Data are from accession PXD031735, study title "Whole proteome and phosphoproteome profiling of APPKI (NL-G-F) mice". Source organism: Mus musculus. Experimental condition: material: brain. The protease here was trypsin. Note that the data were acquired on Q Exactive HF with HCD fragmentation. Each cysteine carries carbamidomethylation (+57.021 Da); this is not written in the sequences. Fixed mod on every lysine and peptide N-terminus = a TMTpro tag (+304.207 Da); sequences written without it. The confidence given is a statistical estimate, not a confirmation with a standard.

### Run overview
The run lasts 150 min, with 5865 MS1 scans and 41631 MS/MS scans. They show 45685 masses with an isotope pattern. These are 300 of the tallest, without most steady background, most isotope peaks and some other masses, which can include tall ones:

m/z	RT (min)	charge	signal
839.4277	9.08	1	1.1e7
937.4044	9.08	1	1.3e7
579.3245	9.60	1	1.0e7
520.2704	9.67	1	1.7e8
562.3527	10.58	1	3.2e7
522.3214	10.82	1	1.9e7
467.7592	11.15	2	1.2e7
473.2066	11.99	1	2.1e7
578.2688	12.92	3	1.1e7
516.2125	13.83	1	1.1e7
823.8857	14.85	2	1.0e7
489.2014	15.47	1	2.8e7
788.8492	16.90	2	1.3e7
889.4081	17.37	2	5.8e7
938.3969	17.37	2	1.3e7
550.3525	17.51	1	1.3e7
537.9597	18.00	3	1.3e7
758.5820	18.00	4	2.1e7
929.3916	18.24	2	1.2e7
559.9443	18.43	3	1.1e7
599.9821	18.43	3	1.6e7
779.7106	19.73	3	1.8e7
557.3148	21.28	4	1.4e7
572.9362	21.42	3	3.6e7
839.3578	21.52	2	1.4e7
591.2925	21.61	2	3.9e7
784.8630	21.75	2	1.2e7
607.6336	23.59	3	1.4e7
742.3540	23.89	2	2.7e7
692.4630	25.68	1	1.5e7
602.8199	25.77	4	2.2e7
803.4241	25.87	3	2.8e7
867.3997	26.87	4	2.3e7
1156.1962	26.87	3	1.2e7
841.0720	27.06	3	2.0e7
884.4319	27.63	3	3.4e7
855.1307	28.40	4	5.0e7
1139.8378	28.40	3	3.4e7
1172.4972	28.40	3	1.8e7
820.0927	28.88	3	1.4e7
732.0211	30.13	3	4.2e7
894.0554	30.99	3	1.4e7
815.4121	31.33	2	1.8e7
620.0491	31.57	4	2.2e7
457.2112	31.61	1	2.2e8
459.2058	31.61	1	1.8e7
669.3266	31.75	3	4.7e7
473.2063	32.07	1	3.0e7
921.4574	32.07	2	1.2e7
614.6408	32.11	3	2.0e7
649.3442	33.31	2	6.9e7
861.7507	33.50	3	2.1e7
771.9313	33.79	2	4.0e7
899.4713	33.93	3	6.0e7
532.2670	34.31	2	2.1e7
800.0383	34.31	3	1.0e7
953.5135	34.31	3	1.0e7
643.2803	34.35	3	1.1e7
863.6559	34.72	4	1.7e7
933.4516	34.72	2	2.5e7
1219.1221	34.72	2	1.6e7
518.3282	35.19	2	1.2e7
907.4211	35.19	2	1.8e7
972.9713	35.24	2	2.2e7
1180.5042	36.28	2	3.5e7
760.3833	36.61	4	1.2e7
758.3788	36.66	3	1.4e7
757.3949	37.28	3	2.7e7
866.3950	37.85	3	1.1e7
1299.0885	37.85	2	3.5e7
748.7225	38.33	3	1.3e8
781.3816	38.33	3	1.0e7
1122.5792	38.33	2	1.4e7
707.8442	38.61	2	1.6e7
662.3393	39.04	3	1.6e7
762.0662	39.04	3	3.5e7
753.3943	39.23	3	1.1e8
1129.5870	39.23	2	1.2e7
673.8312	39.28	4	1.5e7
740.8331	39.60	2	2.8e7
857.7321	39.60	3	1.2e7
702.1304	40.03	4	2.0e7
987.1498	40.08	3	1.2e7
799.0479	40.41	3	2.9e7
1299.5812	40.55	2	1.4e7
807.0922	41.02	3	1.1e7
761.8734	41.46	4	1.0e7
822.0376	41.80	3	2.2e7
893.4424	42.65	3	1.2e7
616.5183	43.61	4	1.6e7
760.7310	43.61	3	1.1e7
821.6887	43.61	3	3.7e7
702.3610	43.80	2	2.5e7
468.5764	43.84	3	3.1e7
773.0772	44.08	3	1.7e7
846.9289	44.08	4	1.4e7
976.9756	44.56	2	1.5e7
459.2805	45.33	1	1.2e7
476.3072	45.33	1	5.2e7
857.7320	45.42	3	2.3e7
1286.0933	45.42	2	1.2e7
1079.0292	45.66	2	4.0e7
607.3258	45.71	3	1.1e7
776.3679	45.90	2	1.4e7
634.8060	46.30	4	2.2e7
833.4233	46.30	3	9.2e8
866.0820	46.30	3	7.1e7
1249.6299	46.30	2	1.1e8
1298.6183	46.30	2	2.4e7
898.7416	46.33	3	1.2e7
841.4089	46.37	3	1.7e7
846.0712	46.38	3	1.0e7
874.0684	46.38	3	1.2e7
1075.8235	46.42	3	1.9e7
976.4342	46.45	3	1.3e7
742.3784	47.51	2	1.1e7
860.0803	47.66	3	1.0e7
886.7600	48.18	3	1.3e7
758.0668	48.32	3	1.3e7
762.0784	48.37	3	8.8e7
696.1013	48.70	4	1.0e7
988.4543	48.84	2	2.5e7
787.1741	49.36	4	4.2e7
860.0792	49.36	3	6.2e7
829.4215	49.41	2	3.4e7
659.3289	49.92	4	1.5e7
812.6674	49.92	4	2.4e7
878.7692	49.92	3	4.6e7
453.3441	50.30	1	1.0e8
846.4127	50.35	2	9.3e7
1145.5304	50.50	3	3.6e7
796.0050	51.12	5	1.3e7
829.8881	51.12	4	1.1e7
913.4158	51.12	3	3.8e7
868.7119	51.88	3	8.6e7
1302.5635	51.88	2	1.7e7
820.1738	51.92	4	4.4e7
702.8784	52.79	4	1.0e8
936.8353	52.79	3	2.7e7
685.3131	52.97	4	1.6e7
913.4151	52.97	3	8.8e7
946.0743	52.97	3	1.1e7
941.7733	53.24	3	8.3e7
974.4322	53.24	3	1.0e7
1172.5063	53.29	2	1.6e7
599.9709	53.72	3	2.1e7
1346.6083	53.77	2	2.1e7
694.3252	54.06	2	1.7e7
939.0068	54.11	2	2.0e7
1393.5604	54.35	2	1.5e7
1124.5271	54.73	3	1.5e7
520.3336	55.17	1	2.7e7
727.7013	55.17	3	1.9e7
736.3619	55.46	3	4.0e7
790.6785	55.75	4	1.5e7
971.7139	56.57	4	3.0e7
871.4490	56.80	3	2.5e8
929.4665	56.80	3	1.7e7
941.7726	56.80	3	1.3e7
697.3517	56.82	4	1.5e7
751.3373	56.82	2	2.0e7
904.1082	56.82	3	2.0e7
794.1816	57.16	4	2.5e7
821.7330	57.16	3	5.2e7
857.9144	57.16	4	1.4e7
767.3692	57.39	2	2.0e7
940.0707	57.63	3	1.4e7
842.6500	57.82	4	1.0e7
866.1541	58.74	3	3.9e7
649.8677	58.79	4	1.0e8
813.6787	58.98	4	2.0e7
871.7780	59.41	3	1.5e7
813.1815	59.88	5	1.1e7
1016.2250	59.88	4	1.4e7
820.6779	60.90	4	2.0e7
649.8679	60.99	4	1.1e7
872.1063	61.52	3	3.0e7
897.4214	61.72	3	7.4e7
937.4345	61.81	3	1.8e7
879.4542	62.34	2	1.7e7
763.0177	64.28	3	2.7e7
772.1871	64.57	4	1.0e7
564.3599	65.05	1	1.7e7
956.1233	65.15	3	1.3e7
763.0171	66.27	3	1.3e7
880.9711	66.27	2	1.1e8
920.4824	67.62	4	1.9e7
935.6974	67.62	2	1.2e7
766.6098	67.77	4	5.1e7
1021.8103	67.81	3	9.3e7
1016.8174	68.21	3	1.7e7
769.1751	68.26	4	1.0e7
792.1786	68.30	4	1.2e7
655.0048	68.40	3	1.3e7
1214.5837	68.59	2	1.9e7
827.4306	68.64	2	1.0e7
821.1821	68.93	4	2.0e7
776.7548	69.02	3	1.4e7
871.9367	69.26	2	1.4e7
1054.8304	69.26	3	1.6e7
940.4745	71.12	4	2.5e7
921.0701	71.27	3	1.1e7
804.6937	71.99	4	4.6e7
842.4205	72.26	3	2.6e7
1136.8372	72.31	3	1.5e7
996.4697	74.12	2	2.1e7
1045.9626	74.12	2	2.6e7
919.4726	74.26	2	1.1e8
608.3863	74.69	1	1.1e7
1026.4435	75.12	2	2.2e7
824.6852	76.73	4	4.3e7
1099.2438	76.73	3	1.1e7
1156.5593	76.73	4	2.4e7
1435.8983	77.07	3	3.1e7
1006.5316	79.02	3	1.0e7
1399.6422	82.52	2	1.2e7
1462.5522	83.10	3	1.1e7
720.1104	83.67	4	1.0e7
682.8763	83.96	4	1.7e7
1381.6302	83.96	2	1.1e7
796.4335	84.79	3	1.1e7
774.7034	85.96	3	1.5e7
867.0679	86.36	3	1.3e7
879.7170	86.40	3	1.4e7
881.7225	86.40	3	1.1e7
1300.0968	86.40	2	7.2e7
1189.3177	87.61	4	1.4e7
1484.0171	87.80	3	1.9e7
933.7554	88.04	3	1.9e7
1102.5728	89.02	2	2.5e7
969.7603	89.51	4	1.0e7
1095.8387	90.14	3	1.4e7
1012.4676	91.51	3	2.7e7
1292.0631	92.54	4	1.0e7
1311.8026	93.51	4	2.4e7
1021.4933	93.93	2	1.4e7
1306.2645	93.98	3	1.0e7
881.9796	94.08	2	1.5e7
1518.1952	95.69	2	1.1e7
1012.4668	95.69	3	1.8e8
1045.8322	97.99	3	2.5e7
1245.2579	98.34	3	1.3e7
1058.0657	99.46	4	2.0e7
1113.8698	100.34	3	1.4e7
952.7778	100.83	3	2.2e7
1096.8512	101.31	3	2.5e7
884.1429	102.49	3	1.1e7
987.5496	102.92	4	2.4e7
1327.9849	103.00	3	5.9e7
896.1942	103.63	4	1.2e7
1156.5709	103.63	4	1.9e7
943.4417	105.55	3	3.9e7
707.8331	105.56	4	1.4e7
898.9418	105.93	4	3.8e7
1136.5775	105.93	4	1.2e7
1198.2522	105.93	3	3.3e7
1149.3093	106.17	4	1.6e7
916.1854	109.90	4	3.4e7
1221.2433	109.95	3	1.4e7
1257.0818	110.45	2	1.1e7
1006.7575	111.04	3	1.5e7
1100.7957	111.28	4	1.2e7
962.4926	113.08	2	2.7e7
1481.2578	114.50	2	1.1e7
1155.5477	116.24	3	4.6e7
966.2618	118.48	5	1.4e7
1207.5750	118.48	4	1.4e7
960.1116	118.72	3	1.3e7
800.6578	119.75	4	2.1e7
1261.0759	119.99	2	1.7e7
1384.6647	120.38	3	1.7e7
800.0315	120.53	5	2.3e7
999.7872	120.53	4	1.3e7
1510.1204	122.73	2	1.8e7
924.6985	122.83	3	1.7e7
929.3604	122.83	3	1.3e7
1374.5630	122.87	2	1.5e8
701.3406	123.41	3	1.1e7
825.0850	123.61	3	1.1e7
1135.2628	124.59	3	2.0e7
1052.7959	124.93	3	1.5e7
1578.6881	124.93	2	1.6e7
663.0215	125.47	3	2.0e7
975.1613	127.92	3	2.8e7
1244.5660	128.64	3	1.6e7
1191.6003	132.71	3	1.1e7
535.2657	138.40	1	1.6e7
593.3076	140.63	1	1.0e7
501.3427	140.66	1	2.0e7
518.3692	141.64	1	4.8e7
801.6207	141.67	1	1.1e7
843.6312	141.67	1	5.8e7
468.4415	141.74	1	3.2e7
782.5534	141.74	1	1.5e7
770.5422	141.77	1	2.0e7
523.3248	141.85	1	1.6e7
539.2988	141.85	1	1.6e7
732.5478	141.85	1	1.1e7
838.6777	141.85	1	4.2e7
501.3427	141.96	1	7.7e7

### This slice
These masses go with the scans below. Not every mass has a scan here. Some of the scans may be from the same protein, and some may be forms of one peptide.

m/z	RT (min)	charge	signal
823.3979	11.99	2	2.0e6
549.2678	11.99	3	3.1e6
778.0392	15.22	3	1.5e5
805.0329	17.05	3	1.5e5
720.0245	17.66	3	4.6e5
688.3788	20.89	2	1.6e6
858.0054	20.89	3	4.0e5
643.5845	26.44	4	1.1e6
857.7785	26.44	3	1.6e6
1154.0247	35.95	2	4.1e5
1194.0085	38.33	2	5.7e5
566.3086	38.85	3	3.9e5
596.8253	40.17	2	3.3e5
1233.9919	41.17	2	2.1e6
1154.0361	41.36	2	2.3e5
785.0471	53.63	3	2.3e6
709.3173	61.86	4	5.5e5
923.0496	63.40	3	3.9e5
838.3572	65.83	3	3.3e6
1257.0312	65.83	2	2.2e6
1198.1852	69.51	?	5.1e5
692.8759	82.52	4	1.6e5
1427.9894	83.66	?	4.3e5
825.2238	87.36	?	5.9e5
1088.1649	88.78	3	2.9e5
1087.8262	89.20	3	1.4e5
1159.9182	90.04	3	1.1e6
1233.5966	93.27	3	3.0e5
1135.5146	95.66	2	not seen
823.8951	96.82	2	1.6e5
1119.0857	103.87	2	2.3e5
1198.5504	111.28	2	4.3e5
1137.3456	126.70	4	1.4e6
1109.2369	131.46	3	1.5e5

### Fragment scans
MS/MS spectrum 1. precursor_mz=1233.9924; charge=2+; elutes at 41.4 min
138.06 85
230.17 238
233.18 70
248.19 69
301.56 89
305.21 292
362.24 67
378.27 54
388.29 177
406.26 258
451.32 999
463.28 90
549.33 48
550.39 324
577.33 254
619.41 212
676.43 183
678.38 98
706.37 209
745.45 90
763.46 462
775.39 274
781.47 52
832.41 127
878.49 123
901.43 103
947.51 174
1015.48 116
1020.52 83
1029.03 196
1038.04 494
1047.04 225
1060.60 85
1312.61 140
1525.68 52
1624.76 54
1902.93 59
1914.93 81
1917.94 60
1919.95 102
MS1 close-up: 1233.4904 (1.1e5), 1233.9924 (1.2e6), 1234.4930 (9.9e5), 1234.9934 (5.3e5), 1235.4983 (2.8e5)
Peak identities:
mz,ion
451.32,y1
763.46,y5-H3PO4
550.39,y2
305.21,tag ion
775.39,b5-H3PO4
406.26,b1
577.33,b3
619.41,y3-H3PO4
706.37,b4
676.43,y4-H3PO4
832.41,b6-H3PO4
878.49,y6-H3PO4
678.38,a4
463.28,b2
378.27,a1
549.33,a3
Interpretation: TGNES(ph)GS(ph)NLS(ph)DSGS(ph)VK
Match probability: 98%

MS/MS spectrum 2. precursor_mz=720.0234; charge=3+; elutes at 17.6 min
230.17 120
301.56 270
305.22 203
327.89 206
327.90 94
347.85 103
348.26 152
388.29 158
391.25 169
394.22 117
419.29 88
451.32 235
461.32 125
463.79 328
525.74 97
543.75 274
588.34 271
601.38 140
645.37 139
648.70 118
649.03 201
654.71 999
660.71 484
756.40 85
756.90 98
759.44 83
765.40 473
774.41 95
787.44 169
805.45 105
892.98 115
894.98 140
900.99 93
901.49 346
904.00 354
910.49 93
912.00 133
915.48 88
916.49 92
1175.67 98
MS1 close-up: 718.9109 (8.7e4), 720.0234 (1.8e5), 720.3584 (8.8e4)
Peak identities:
mz,ion
588.34,y8-H3PO4++
451.32,y1
305.22,tag ion
787.44,b5-H3PO4
601.38,b3-H3PO4
461.32,b1
394.22,b5-H3PO4++
1175.67,y8-H3PO4
774.41,y3
756.40,y3-H2O
Interpretation: RAS(ph)GEPSVESS(ph)RK
Match probability: 45%
Close rivals: RAS(ph)GEPS(ph)VESSRK - 25%; RAS(ph)GEPSVES(ph)SRK - 20%

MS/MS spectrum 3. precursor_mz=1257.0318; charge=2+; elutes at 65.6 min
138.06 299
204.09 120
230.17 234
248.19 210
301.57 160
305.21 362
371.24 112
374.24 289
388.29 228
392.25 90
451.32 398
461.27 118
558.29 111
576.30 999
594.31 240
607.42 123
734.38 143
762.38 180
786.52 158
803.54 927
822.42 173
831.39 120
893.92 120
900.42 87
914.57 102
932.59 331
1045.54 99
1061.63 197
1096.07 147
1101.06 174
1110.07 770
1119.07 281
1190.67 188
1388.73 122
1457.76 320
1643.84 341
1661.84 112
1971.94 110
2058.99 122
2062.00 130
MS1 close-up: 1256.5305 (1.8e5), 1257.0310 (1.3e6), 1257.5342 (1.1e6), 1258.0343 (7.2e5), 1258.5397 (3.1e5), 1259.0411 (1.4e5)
Peak identities:
mz,ion
576.30,b3-H3PO4
803.54,y4
451.32,y1
305.21,tag ion
932.59,y5
1061.63,y6
1190.67,y7
762.38,b4-H3PO4
786.52,y4-NH3
607.42,y2
1388.73,y9-H3PO4
461.27,b2-H3PO4
914.57,y5-H2O
392.25,b1
Interpretation: SS(ph)DWS(ph)S(ph)EEEEPVRK
Match probability: 90%
Close rivals: S(ph)SDWS(ph)S(ph)EEEEPVRK - 5%

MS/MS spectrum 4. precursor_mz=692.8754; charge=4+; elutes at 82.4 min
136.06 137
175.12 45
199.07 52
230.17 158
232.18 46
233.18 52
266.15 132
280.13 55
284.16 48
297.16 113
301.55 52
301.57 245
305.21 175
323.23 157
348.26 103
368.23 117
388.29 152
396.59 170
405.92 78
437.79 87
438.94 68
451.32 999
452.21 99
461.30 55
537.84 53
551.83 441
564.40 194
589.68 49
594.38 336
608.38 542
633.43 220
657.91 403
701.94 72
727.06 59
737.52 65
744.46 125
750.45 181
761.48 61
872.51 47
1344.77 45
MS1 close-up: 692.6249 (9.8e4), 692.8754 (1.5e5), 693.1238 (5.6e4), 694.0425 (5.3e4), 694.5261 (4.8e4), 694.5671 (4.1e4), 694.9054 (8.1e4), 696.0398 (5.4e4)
Peak identities:
mz,ion
451.32,y1
608.38,b7++
551.83,b6++
657.91,b8++
633.43,y3-H3PO4
564.40,y2
750.45,b10++
305.21,tag ion
368.23,b6+++
437.79,b2++
405.92,b7+++
438.94,b8+++
737.52,b1
761.48,y4-H3PO4
Interpretation: KHGGGGIVANLS(ph)EQS(ph)LK with an M+1 precursor
Match probability: 99%

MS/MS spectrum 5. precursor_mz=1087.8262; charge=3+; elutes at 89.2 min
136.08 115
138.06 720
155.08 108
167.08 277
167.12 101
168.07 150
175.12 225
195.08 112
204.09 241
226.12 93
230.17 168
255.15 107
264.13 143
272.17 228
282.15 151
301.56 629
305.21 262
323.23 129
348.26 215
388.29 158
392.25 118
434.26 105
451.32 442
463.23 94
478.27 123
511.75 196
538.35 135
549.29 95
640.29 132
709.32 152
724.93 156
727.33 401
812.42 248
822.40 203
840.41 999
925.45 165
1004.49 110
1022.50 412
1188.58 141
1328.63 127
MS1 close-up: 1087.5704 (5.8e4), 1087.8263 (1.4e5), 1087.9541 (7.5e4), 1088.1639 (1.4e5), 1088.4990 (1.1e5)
Peak identities:
mz,ion
1022.50,y10
305.21,tag ion
272.17,y2
175.12,y1
511.75,y10++
925.45,y9
282.15,internal-PPS
264.13,internal-PPS-H2O
1188.58,y12-H3PO4
392.25,b1
1004.49,y10-H2O
255.15,y2-NH3
463.23,y9++
Interpretation: SSCSLPPSLTTSTLAS(ph)PS(ph)PPSSGHSTPR with an M+1 precursor
Match probability: 45%
Close rivals: anything else - 55%

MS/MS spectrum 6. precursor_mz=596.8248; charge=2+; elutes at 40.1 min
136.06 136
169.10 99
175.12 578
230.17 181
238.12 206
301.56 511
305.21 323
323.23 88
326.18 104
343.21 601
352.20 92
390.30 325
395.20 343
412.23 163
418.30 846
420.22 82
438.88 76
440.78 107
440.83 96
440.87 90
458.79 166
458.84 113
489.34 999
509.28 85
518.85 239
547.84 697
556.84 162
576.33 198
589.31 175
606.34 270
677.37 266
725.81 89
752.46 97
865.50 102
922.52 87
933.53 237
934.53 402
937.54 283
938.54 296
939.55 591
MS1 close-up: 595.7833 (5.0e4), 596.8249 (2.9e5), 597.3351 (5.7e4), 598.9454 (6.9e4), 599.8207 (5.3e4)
Peak identities:
mz,ion
489.34,b2
418.30,b1
547.84,p-H3PO4++
343.21,y3
175.12,y1
390.30,a1
305.21,tag ion
606.34,y6-H3PO4
677.37,y7-H3PO4
412.23,y4-H3PO4
326.18,y3-NH3
169.10,internal-AP
752.46,b5-H3PO4
509.28,y5-H3PO4
Interpretation: LAPPS(ph)PAR
Match probability: 95%

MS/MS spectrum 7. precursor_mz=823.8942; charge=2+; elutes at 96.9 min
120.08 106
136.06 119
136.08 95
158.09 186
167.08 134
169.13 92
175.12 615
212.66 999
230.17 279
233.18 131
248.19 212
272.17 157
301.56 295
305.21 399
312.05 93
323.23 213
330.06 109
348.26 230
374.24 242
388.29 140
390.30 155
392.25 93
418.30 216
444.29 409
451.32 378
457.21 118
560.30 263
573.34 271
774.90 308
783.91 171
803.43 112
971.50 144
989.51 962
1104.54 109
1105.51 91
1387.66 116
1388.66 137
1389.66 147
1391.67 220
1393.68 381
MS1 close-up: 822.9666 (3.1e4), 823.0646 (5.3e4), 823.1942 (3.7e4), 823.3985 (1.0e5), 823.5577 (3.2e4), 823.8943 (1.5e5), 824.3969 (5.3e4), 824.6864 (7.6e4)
Peak identities:
mz,ion
989.51,y8
175.12,y1
444.29,y4
305.21,tag ion
774.90,p-H3PO4++
573.34,y5
560.30,b3-H3PO4
158.09,y1-NH3
971.50,y8-H2O
803.43,y7
1104.54,y9
1105.51,b7-H3PO4
Interpretation: S(ph)ADWTEELGVR
Match probability: 99%

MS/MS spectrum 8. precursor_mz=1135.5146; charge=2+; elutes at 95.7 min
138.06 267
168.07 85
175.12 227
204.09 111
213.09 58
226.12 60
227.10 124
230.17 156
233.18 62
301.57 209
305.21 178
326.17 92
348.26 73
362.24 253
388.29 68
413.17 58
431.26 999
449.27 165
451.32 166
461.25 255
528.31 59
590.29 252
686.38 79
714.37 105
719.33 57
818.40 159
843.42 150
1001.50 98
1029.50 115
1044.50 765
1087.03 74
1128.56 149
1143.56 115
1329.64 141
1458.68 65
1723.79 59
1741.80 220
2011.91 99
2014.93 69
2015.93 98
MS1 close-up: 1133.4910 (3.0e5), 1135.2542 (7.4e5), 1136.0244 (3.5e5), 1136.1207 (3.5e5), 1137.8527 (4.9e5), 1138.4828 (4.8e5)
Peak identities:
mz,ion
431.26,b2-H3PO4
1044.50,y9
461.25,y4
362.24,b1
590.29,y5
175.12,y1
1741.80,y15
305.21,tag ion
818.40,y7
843.42,b6-H3PO4
1128.56,b8-H3PO4
1329.64,y11
227.10,internal-PE
1029.50,b7-H3PO4
1143.56,y10
714.37,b5-H3PO4
326.17,internal-VPE
1458.68,y12
528.31,b3-H3PO4
1723.79,y15-H2O
413.17,internal-PGEE
719.33,y6
Interpretation: GS(ph)PGEEWVPEVEEASQR
Match probability: 90%

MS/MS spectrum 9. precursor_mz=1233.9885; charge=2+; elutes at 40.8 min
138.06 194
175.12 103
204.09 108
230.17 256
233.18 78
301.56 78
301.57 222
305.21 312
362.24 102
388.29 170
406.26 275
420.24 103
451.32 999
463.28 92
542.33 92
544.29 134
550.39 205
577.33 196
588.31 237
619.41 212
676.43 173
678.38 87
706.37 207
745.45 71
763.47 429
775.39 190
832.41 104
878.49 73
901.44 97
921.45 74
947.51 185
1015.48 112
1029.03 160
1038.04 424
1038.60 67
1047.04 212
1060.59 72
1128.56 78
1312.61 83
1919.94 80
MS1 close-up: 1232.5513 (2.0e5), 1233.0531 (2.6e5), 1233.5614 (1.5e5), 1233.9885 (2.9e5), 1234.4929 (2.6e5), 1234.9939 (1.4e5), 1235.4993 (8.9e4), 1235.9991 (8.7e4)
The same precursor as scan 1. The peaks in common include scan 1's b1, b2, b3, b4, y1 and y2.
Peak identities:
mz,ion
451.32,y1
763.47,y5-H3PO4
305.21,tag ion
406.26,b1
619.41,y3-H3PO4
706.37,b4
550.39,y2
577.33,b3
775.39,b5-H3PO4
676.43,y4-H3PO4
832.41,b6-H3PO4
463.28,b2
678.38,a4
878.49,y6-H3PO4
Interpretation: TGNES(ph)GS(ph)NLS(ph)DSGS(ph)VK
Match probability: 98%

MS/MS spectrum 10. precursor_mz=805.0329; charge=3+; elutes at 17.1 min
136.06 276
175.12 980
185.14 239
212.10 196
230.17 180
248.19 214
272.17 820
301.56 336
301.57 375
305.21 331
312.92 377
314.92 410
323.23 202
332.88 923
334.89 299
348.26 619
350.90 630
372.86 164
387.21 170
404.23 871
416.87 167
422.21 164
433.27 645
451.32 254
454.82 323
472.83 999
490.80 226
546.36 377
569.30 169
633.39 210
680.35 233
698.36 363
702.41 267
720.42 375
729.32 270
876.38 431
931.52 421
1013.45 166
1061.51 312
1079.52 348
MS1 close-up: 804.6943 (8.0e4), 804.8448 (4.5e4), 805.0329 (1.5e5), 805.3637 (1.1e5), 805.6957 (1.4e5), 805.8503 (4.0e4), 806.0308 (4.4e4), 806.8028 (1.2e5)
Peak identities:
mz,ion
175.12,y1
272.17,y2
433.27,b1
931.52,b6
546.36,b2
720.42,b4
698.36,y6
1079.52,y10-H3PO4
305.21,tag ion
702.41,b4-H2O
680.35,y6-H2O
633.39,b3
569.30,b8-H3PO4++
Interpretation: QLSSPNHS(ph)PSQS(ph)PNQSPR with an M+1 precursor
Match probability: 85%
Close rivals: QLSSPNHS(ph)PS(ph)QSPNQSPR with an M+1 precursor - 5%; QLSSPNHS(ph)PSQSPNQS(ph)PR with an M+1 precursor - 5%

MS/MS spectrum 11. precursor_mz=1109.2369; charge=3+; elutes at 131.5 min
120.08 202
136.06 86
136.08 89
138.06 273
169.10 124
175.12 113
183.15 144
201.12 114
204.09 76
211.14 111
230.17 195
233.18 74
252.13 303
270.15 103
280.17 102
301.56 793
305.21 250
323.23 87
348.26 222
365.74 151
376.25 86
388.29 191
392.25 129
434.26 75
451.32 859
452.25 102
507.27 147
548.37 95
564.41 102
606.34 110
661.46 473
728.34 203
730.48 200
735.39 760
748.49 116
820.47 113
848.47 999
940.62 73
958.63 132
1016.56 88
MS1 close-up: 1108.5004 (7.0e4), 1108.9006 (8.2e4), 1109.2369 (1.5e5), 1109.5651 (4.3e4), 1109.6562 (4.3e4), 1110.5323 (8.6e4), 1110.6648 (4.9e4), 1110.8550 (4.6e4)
Peak identities:
mz,ion
848.47,b5
451.32,y1
735.39,b4
661.46,y3
305.21,tag ion
120.08,immonium F
730.48,y4-H2O
365.74,y4-H2O++
507.27,b2
183.15,internal-IP-CO
958.63,y6
392.25,b1
169.10,internal-PA
748.49,y4
201.12,internal-VT
820.47,a5
211.14,internal-IP
606.34,b3
564.41,y2
1016.56,b7
940.62,y6-H2O
Interpretation: SDVEIPAT(ph)VTAFSFEDDSAPLSPLK with an M+1 precursor
Match probability: 35%
Close rivals: SDVEIPATVTAFSFEDDS(ph)APLSPLK with an M+1 precursor - 15%; SDVEIPATVT(ph)AFSFEDDSAPLSPLK with an M+1 precursor - 15%; SDVEIPATVTAFS(ph)FEDDSAPLSPLK with an M+1 precursor - 15%; anything else - 20%

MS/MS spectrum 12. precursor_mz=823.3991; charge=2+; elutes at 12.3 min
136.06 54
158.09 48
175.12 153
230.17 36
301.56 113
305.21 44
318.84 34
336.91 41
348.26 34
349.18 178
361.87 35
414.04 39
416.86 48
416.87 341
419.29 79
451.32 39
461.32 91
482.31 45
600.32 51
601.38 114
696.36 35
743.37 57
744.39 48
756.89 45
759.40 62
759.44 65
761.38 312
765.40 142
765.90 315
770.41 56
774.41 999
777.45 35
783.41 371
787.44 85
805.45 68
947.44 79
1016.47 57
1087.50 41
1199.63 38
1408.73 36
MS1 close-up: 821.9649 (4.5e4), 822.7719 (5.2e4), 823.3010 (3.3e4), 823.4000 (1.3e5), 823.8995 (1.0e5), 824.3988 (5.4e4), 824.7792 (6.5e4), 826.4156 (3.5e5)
Peak identities:
mz,ion
774.41,p-H3PO4++
761.38,y7
349.18,y3
175.12,y1
601.38,b3-H3PO4
461.32,b1
787.44,b5-H3PO4
947.44,y9
743.37,y7-H2O
1016.47,y10-H3PO4
600.32,b9-H3PO4++
158.09,y1-NH3
305.21,tag ion
1087.50,y11-H3PO4
1199.63,b9-H3PO4
Interpretation: RAS(ph)GEPSVESSR
Match probability: 98%

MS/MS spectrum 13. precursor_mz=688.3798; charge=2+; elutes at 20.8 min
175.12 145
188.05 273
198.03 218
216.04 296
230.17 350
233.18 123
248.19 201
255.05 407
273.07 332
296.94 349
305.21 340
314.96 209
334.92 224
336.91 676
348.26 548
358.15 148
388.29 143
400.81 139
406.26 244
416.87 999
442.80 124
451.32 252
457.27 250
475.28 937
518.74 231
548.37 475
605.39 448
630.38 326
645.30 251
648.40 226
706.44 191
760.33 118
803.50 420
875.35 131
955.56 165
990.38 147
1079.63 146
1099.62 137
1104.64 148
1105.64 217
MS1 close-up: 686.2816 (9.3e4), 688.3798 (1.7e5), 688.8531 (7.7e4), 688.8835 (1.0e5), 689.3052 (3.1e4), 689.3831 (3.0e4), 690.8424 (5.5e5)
Peak identities:
mz,ion
475.28,b2-H3PO4
548.37,y2
605.39,y3
803.50,y5
305.21,tag ion
451.32,y1
406.26,b1
706.44,y4
Interpretation: TS(ph)PTGPK
Match probability: 99%

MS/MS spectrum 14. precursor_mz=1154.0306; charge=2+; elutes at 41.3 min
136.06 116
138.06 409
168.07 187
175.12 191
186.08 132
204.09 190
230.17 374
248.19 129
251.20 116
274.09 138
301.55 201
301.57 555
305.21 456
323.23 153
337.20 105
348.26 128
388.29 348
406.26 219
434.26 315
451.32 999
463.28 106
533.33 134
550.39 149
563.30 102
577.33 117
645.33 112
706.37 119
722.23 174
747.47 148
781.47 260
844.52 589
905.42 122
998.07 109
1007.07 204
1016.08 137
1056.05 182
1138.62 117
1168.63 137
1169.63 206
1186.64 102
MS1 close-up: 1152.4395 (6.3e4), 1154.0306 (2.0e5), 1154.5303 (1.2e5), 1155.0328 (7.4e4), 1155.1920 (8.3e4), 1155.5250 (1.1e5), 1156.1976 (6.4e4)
Relative to scan 9, this peptide measures about 159.92 Da lighter. The peaks in common include scan 9's b1, b2, b3, b4, y1 and y2.
Peak identities:
mz,ion
451.32,y1
305.21,tag ion
781.47,y5
406.26,b1
550.39,y2
706.37,b4
577.33,b3
463.28,b2
Interpretation: TGNES(ph)GSNLS(ph)DSGSVK
Match probability: 50%
Close rivals: TGNES(ph)GS(ph)NLSDSGSVK - 25%; TGNESGS(ph)NLS(ph)DSGSVK - 10%; anything else - 15%

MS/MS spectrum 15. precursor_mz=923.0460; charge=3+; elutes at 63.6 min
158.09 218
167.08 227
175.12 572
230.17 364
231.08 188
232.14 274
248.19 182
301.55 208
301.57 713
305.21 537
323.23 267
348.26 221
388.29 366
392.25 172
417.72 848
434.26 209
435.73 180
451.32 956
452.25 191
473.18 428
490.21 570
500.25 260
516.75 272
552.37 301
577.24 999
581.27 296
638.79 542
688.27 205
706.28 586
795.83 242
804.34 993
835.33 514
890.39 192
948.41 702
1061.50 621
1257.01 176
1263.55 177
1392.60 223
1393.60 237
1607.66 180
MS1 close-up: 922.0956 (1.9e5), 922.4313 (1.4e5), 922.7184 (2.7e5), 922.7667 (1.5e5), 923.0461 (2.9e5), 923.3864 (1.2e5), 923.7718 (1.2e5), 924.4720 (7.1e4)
Peak identities:
mz,ion
804.34,b11-H3PO4++
417.72,b4++
175.12,y1
638.79,b8-H3PO4++
305.21,tag ion
581.27,b7-H3PO4++
232.14,y2
516.75,b6-H3PO4++
158.09,y1-NH3
434.26,b1
688.27,y6-NH3
1607.66,b11-H3PO4
Interpretation: EREDES(ph)EDESDILEESPCGR with an M+2 precursor
Match probability: 30%
Close rivals: anything else - 70%

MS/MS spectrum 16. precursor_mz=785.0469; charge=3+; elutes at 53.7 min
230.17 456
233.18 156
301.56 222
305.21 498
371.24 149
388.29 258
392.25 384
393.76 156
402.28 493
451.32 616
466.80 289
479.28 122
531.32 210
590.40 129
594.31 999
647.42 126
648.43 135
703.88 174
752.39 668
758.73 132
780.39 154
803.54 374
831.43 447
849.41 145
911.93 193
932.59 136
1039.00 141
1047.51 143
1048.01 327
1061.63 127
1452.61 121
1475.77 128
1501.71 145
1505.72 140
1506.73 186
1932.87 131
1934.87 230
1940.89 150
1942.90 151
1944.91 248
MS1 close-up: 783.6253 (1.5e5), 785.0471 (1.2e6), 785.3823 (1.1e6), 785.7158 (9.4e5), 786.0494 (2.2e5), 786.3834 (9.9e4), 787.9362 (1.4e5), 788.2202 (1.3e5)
Compared with scan 3, this peptide measures about 159.93 Da lighter. Shared peaks include scan 3's b1, y1, y4, y5 and y6.
Peak identities:
mz,ion
594.31,b3
752.39,p-H3PO4+++
451.32,y1
305.21,tag ion
402.28,y4++
831.43,y11-H3PO4++
392.25,b1
803.54,y4
466.80,y5++
531.32,y6++
703.88,y9++
393.76,y4-NH3++
780.39,b4
849.41,b5-H3PO4
932.59,y5
590.40,y2-NH3
1475.77,y10-H3PO4
1061.63,y6
479.28,b2
1452.61,b10-H3PO4
Interpretation: SSDWS(ph)SEEEEPVRK
Match probability: 95%

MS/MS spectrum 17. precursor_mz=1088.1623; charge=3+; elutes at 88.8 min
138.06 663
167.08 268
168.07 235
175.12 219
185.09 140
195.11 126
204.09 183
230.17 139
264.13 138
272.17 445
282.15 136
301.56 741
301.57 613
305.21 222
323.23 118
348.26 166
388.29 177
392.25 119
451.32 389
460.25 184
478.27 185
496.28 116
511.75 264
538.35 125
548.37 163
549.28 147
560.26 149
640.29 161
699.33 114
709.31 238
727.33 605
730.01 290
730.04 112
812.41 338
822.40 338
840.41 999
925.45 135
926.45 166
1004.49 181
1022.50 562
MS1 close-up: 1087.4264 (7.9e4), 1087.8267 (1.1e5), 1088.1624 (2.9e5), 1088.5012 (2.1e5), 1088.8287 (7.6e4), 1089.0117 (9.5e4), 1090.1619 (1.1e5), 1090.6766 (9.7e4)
Peak identities:
mz,ion
1022.50,y10
272.17,y2
511.75,y10++
305.21,tag ion
175.12,y1
460.25,y4
1004.49,y10-H2O
926.45,y9 13C
925.45,y9
392.25,b1
Interpretation: SSCSLPPSLTTSTLAS(ph)PS(ph)PPSSGHSTPR with an M+2 precursor
Match probability: 35%
Close rivals: SSCSLPPS(ph)LTTSTLASPS(ph)PPSSGHSTPR with an M+2 precursor - 5%; anything else - 60%

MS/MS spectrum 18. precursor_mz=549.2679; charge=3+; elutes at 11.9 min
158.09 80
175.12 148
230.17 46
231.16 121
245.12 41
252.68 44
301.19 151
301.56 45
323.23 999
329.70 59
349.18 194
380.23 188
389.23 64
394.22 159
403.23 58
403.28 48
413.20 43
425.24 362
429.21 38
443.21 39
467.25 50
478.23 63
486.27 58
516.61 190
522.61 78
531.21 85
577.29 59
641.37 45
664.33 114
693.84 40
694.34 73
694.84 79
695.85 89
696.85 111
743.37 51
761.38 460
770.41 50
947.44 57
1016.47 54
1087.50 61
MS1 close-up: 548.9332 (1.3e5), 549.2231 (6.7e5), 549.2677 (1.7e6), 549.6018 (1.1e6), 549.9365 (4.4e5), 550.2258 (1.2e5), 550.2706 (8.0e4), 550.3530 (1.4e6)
Same neutral mass as scan 12, in a different charge state and at about the same time. The peaks in common include that scan's y1, y3, y7 and y9.
Peak identities:
mz,ion
761.38,y7
349.18,y3
516.61,p-H3PO4+++
394.22,b5-H3PO4++
301.19,b3-H3PO4++
175.12,y1
231.16,b1++
664.33,y6
158.09,y1-NH3
478.23,y4
1087.50,y11-H3PO4
329.70,b4-H3PO4++
577.29,y5
486.27,b7-H3PO4++
947.44,y9
1016.47,y10-H3PO4
743.37,y7-H2O
413.20,internal-EPSV
245.12,y2-NH3
443.21,b5++
Interpretation: RAS(ph)GEPSVESSR
Match probability: 99%

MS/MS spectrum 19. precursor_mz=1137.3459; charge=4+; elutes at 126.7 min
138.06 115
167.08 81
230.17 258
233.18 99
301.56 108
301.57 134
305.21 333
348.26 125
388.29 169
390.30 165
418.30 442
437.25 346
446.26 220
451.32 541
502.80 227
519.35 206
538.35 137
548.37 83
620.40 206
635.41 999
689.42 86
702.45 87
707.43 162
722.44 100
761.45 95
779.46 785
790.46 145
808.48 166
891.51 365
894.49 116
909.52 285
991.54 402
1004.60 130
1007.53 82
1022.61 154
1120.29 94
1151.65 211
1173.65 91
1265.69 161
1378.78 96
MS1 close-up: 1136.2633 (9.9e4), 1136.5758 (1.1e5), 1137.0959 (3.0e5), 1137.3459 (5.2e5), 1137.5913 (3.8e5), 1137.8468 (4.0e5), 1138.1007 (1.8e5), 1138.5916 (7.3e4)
Peak identities:
mz,ion
635.41,y3
779.46,y5
451.32,y1
418.30,b1
991.54,y7
891.51,b6-H2O
305.21,tag ion
909.52,b6
1151.65,b8
620.40,b3
519.35,b2
808.48,b5
390.30,a1
707.43,b4
1265.69,b9
1022.61,b7
790.46,b5-H2O
538.35,y2
1004.60,b7-H2O
894.49,y6
722.44,y4
1378.78,b10
761.45,y5-H2O
1173.65,y9-H3PO4
689.42,b4-H2O
1007.53,y16-H3PO4++
Interpretation: LTTSTTIENIEITIKS(ph)PERTEEVLS(ph)PDGSPSK with an M+1 precursor
Match probability: 85%
Close rivals: LTTSTTIENIEIT(ph)IKSPERTEEVLS(ph)PDGSPSK with an M+1 precursor - 10%

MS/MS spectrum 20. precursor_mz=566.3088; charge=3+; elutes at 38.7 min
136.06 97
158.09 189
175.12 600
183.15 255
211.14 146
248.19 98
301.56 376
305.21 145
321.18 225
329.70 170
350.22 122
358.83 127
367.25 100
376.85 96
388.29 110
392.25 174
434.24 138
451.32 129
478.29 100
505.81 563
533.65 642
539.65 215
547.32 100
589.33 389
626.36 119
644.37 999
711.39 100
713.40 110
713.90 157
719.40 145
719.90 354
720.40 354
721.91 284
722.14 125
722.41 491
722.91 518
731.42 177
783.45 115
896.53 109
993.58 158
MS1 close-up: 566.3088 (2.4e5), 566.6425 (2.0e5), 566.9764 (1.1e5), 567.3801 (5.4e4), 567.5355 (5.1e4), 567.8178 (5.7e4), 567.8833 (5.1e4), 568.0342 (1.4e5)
Peak identities:
mz,ion
644.37,y6
533.65,p-H3PO4+++
175.12,y1
505.81,y9++
589.33,b3-H3PO4
183.15,internal-PL-CO
158.09,y1-NH3
392.25,b1
993.58,y9-NH3
211.14,internal-PL
305.21,tag ion
434.24,y4
626.36,y6-H2O
783.45,y7-NH3
896.53,y8-NH3
547.32,y5
367.25,internal-PLR
478.29,b6-H3PO4++
Interpretation: SQS(ph)PLRPLATSR
Match probability: 98%

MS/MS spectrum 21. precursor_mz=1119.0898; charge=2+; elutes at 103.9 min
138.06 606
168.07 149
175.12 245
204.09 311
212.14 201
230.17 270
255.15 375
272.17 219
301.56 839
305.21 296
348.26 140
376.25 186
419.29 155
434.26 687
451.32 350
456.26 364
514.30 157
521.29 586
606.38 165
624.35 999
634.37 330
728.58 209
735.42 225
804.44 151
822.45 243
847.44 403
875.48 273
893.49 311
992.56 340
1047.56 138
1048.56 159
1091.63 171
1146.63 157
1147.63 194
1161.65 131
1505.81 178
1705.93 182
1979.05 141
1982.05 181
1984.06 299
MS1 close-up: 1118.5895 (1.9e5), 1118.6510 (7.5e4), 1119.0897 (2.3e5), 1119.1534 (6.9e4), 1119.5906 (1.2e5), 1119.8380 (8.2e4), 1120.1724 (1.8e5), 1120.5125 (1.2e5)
Peak identities:
mz,ion
624.35,y6
434.26,b1
521.29,b2
847.44,y9-H3PO4
255.15,y2-NH3
456.26,y4
992.56,b7
634.37,b3
893.49,b6
305.21,tag ion
875.48,b6-H2O
175.12,y1
822.45,b5
735.42,b4
272.17,y2
1147.63,y12-H3PO4 13C
1091.63,b8
606.38,a3
1048.56,y11-H3PO4 13C
1146.63,y12-H3PO4
804.44,b5-H2O
1047.56,y11-H3PO4
Interpretation: ESITSAVVSLPGS(ph)PAPSPR with an M+1 precursor
Match probability: 99%

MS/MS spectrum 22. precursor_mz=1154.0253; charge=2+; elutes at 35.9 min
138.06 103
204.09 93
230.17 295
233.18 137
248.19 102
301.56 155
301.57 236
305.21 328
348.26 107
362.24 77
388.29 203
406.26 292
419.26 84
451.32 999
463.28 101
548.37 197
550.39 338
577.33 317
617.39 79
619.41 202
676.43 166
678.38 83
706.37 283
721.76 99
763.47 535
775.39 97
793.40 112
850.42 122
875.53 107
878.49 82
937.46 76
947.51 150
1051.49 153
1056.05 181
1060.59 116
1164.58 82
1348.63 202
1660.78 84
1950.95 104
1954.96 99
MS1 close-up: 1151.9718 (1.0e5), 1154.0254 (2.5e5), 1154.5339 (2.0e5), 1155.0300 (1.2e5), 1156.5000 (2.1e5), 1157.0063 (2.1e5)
Compared with scan 9, the neutral mass is about 159.93 Da lighter. Recurring here: scan 9's b1, b2, b3, b4, y1 and y2.
Peak identities:
mz,ion
451.32,y1
763.47,y5-H3PO4
550.39,y2
305.21,tag ion
577.33,b3
406.26,b1
706.37,b4
619.41,y3-H3PO4
1348.63,b11-H3PO4
676.43,y4-H3PO4
1051.49,b8
850.42,b6
793.40,b5
463.28,b2
775.39,b5-H2O
678.38,a4
1164.58,b9
878.49,y6-H3PO4
937.46,b7
Interpretation: TGNESGSNLS(ph)DSGS(ph)VK
Match probability: 98%

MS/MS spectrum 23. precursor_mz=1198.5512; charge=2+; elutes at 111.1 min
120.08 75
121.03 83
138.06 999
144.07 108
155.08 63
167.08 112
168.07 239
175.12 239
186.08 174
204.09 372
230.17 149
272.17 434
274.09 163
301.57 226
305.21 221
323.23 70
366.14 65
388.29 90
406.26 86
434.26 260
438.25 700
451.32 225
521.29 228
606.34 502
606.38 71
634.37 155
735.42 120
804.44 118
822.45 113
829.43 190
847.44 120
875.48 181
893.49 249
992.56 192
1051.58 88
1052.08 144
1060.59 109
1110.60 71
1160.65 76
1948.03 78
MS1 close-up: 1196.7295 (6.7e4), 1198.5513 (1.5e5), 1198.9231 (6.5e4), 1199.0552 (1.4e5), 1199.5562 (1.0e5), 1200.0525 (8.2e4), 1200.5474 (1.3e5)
Peak identities:
mz,ion
438.25,y4-H3PO4
606.34,y6-H3PO4
272.17,y2
434.26,b1
893.49,b6
175.12,y1
521.29,b2
305.21,tag ion
992.56,b7
875.48,b6-H2O
634.37,b3
735.42,b4
804.44,b5-H2O
822.45,b5
406.26,a1
1160.65,b9-H3PO4
606.38,a3
366.14,internal-VVS(ph)
155.08,internal-PG
Interpretation: ESITSAVVS(ph)LPGS(ph)PAPS(ph)PR
Match probability: 90%

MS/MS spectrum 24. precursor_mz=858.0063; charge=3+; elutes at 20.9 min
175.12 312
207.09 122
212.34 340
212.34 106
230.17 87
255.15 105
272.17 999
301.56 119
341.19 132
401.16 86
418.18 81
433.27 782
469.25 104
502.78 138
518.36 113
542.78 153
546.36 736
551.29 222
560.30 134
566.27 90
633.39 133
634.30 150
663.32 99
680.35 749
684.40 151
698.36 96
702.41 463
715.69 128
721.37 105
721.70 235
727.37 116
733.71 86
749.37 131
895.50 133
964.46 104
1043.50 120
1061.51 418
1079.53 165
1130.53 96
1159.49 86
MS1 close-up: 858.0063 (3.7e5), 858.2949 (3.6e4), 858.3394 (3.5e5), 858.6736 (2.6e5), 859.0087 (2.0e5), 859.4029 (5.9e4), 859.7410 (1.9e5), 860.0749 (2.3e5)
Peak identities:
mz,ion
272.17,y2
433.27,b1
680.35,y6-H3PO4
546.36,b2
702.41,b4-H3PO4
175.12,y1
633.39,b3
341.19,y3-H3PO4
518.36,a2
255.15,y2-NH3
469.25,y4-H3PO4
1130.53,b7-H2O
1159.49,y10-H3PO4
Interpretation: QLSS(ph)PNHS(ph)PSQS(ph)PNQS(ph)PR
Match probability: 85%
Close rivals: QLSS(ph)PNHS(ph)PS(ph)QSPNQS(ph)PR - 10%

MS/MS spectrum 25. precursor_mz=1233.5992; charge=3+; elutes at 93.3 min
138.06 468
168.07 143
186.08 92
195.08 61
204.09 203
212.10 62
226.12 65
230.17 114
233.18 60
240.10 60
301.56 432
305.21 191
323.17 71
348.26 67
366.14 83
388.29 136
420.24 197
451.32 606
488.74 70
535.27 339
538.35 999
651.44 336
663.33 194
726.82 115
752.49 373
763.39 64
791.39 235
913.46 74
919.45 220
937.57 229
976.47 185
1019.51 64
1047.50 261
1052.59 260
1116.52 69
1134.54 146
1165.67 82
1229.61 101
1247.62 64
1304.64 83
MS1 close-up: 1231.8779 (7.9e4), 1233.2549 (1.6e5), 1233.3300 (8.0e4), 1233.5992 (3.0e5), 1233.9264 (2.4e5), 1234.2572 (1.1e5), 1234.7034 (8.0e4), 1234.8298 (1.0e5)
Peak identities:
mz,ion
538.35,y2
451.32,y1
752.49,y4
535.27,b2
651.44,y3
1047.50,b7
1052.59,y7
791.39,b4
937.57,y6
919.45,b5
420.24,b1
663.33,b3
305.21,tag ion
976.47,b6
1134.54,b8
1229.61,b9-H2O
1304.64,b10
1165.67,y8
1116.52,b8-H2O
1019.51,a7
1247.62,b9
763.39,a4
Interpretation: DDQQQGASLGTS(ph)QDNSQTSSLIDGQTLSK with an M+1 precursor
Match probability: 20%
Close rivals: DDQQQGASLGTSQDNSQTS(ph)SLIDGQTLSK with an M+1 precursor - 15%; DDQQQGASLGTSQDNS(ph)QTSSLIDGQTLSK with an M+1 precursor - 15%; DDQQQGASLGTSQDNSQTSS(ph)LIDGQTLSK with an M+1 precursor - 15%; anything else - 35%

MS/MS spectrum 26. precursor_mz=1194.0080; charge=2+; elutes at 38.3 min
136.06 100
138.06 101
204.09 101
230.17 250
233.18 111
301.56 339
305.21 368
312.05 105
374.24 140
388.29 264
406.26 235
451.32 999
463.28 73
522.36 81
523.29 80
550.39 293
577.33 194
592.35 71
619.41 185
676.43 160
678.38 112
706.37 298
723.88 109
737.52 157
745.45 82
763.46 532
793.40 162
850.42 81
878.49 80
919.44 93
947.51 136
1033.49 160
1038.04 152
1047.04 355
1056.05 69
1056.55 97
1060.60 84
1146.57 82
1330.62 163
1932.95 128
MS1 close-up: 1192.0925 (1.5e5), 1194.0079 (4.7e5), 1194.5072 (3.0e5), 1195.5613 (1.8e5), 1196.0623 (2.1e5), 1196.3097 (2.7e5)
Relative to scan 9, this peptide measures about 79.96 Da lighter. Shared peaks include that scan's b1, b2, b3, b4, y1 and y2.
Peak identities:
mz,ion
451.32,y1
763.46,y5-H3PO4
305.21,tag ion
706.37,b4
550.39,y2
406.26,b1
577.33,b3
619.41,y3-H3PO4
793.40,b5
1033.49,b8-H3PO4
676.43,y4-H3PO4
678.38,a4
919.44,b7-H3PO4
1146.57,b9-H3PO4
850.42,b6
878.49,y6-H3PO4
463.28,b2
Interpretation: TGNESGS(ph)NLS(ph)DSGS(ph)VK
Match probability: 98%

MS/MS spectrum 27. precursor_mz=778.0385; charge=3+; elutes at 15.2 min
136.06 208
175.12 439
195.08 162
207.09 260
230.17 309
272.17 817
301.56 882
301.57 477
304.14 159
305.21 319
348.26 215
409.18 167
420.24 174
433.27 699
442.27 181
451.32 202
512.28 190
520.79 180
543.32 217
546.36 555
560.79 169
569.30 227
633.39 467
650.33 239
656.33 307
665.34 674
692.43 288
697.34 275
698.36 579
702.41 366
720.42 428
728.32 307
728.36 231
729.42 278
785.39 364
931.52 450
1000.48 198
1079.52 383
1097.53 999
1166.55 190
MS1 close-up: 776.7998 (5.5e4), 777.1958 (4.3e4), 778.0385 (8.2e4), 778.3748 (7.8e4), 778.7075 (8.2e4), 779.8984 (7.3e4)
Against scan 24, the neutral mass is about 239.90 Da lighter. Shared peaks include that scan's b1, b2, b3, y1 and y2.
Peak identities:
mz,ion
1097.53,y10
272.17,y2
433.27,b1
698.36,y6
546.36,b2
633.39,b3
931.52,b6
175.12,y1
720.42,b4
1079.52,y10-H2O
702.41,b4-H2O
785.39,y7
305.21,tag ion
692.43,a4
569.30,b8-H3PO4++
1000.48,y9
1166.55,y11-H3PO4
Interpretation: QLSSPNHS(ph)PSQSPNQSPR
Match probability: 99%

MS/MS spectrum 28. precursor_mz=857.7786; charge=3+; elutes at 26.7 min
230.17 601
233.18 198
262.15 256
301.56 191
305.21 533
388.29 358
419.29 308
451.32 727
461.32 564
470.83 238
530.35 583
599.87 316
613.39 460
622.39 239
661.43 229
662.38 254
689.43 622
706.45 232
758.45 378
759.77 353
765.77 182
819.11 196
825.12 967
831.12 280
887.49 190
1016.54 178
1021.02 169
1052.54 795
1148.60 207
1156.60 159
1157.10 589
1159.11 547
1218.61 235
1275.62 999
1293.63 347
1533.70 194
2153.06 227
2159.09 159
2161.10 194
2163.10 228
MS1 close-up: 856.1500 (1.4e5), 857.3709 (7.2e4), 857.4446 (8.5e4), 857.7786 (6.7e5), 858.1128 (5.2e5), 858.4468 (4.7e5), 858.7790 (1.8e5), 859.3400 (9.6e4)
Peak identities:
mz,ion
1275.62,b9-H3PO4
825.12,p-H3PO4+++
451.32,y1
689.43,b3
461.32,b1
305.21,tag ion
758.45,b4-H3PO4
599.87,y5++
470.83,y3++
661.43,a3
1533.70,b11-H3PO4
887.49,b5-H3PO4
1016.54,b6-H3PO4
Interpretation: RVES(ph)EESGDEEGKK
Match probability: 70%
Close rivals: RVESEES(ph)GDEEGKK - 30%

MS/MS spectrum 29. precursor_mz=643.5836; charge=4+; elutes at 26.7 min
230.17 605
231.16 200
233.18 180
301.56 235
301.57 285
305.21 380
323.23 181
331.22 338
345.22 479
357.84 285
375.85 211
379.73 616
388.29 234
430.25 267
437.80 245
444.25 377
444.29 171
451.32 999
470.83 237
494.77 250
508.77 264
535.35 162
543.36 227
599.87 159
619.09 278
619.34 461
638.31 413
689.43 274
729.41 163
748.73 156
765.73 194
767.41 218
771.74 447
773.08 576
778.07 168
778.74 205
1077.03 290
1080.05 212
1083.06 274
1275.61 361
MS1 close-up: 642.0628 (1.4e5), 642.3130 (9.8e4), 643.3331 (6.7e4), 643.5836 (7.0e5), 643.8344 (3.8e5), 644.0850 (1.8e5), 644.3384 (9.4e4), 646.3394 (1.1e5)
Peak identities:
mz,ion
451.32,y1
379.73,b4-H3PO4++
345.22,b3++
619.34,p-H3PO4++++ 13C
638.31,b9-H3PO4++
305.21,tag ion
444.25,b5-H3PO4++
1275.61,b9-H3PO4
619.09,p-H3PO4++++
689.43,b3
508.77,b6-H3PO4++
470.83,y3++
543.36,b2-NH3
231.16,b1++
729.41,y8++
535.35,y4++
599.87,y5++
Interpretation: RVES(ph)EESGDEEGKK
Match probability: 99%

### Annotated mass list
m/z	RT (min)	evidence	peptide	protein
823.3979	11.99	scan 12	RAS(ph)GEPSVESSR	Dpysl2
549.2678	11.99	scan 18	RAS(ph)GEPSVESSR	Dpysl2
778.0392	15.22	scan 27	QLSSPNHS(ph)PSQSPNQSPR	Fmn2
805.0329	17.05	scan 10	QLSSPNHS(ph)PSQS(ph)PNQSPR with an M+1 precursor (site uncertain)	Fmn2
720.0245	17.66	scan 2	RAS(ph)GEPSVESS(ph)RK (site uncertain)	Dpysl2
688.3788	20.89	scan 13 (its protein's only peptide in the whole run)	TS(ph)PTGPK	Mapre3 (rests on one peptide)
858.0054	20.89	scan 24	QLSS(ph)PNHS(ph)PSQS(ph)PNQS(ph)PR (site uncertain)	Fmn2
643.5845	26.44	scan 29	RVES(ph)EESGDEEGKK	Ppp1r7
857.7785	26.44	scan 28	RVES(ph)EESGDEEGKK (site uncertain)	Ppp1r7
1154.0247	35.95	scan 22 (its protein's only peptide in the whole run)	TGNESGSNLS(ph)DSGS(ph)VK	Clip2 (rests on one peptide)
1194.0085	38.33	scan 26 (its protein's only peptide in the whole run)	TGNESGS(ph)NLS(ph)DSGS(ph)VK	Clip2 (rests on one peptide)
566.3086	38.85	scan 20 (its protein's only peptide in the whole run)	SQS(ph)PLRPLATSR	Frmpd3 (rests on one peptide)
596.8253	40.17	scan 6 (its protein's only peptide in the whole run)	LAPPS(ph)PAR	Ppfia3 (rests on one peptide)
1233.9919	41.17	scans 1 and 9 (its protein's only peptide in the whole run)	TGNES(ph)GS(ph)NLS(ph)DSGS(ph)VK	Clip2 (rests on one peptide)
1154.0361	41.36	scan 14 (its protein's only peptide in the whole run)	TGNES(ph)GSNLS(ph)DSGSVK (site uncertain)	Clip2 (rests on one peptide)
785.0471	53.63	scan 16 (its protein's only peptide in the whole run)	SSDWS(ph)SEEEEPVRK	Atl1 (rests on one peptide)
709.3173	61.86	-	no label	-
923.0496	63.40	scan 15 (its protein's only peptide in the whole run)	EREDES(ph)EDESDILEESPCGR with an M+2 precursor (only a guess)	Nrbp2, if the peptide is right (rests on one peptide)
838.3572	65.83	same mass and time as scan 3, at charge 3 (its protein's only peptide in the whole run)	SS(ph)DWS(ph)S(ph)EEEEPVRK (site uncertain)	Atl1 (rests on one peptide)
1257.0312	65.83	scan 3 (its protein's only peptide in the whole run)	SS(ph)DWS(ph)S(ph)EEEEPVRK (site uncertain)	Atl1 (rests on one peptide)
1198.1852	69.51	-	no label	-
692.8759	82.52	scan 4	KHGGGGIVANLS(ph)EQS(ph)LK with an M+1 precursor	Ppp1r7
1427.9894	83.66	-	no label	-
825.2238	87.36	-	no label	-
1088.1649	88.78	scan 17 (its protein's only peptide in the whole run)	SSCSLPPSLTTSTLAS(ph)PS(ph)PPSSGHSTPR with an M+2 precursor (only a guess)	Ppfia3, if the peptide is right (rests on one peptide)
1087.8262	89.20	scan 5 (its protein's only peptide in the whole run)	SSCSLPPSLTTSTLAS(ph)PS(ph)PPSSGHSTPR with an M+1 precursor (only a guess)	Ppfia3, if the peptide is right (rests on one peptide)
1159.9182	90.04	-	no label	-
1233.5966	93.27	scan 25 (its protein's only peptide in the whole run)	DDQQQGASLGTS(ph)QDNSQTSSLIDGQTLSK with an M+1 precursor (only a guess)	Acsbg1, if the peptide is right (rests on one peptide)
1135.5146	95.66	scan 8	GS(ph)PGEEWVPEVEEASQR	Fmn2
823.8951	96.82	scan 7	S(ph)ADWTEELGVR	Fmn2
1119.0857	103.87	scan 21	ESITSAVVSLPGS(ph)PAPSPR with an M+1 precursor	Fmn2
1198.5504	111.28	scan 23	ESITSAVVS(ph)LPGS(ph)PAPS(ph)PR	Fmn2
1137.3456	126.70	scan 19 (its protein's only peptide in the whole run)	LTTSTTIENIEITIKS(ph)PERTEEVLS(ph)PDGSPSK with an M+1 precursor (site uncertain)	Add3 (rests on one peptide)
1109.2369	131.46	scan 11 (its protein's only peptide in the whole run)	SDVEIPAT(ph)VTAFSFEDDSAPLSPLK with an M+1 precursor (only a guess)	Add3, if the peptide is right (rests on one peptide)

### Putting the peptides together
- Scans 2, 12 and 18: 2 peptides of Dihydropyrimidinase-related protein 2 (Dpysl2, A0AAQ4VMY7). These scans cover residues 84-96 of its 673 residues.
- Scans 4, 28 and 29: 2 peptides of Protein phosphatase 1 regulatory subunit 7 (Ppp1r7, Q3UM45). These scans cover residues 21-50 of its 361 residues.
- Scans 7, 8, 10, 21, 23, 24 and 27: 4 peptides of Formin-2 (Fmn2, Q9JL04). These scans cover residues 338-354, 365-383, 402-419 and 459-469 of its 1578 residues.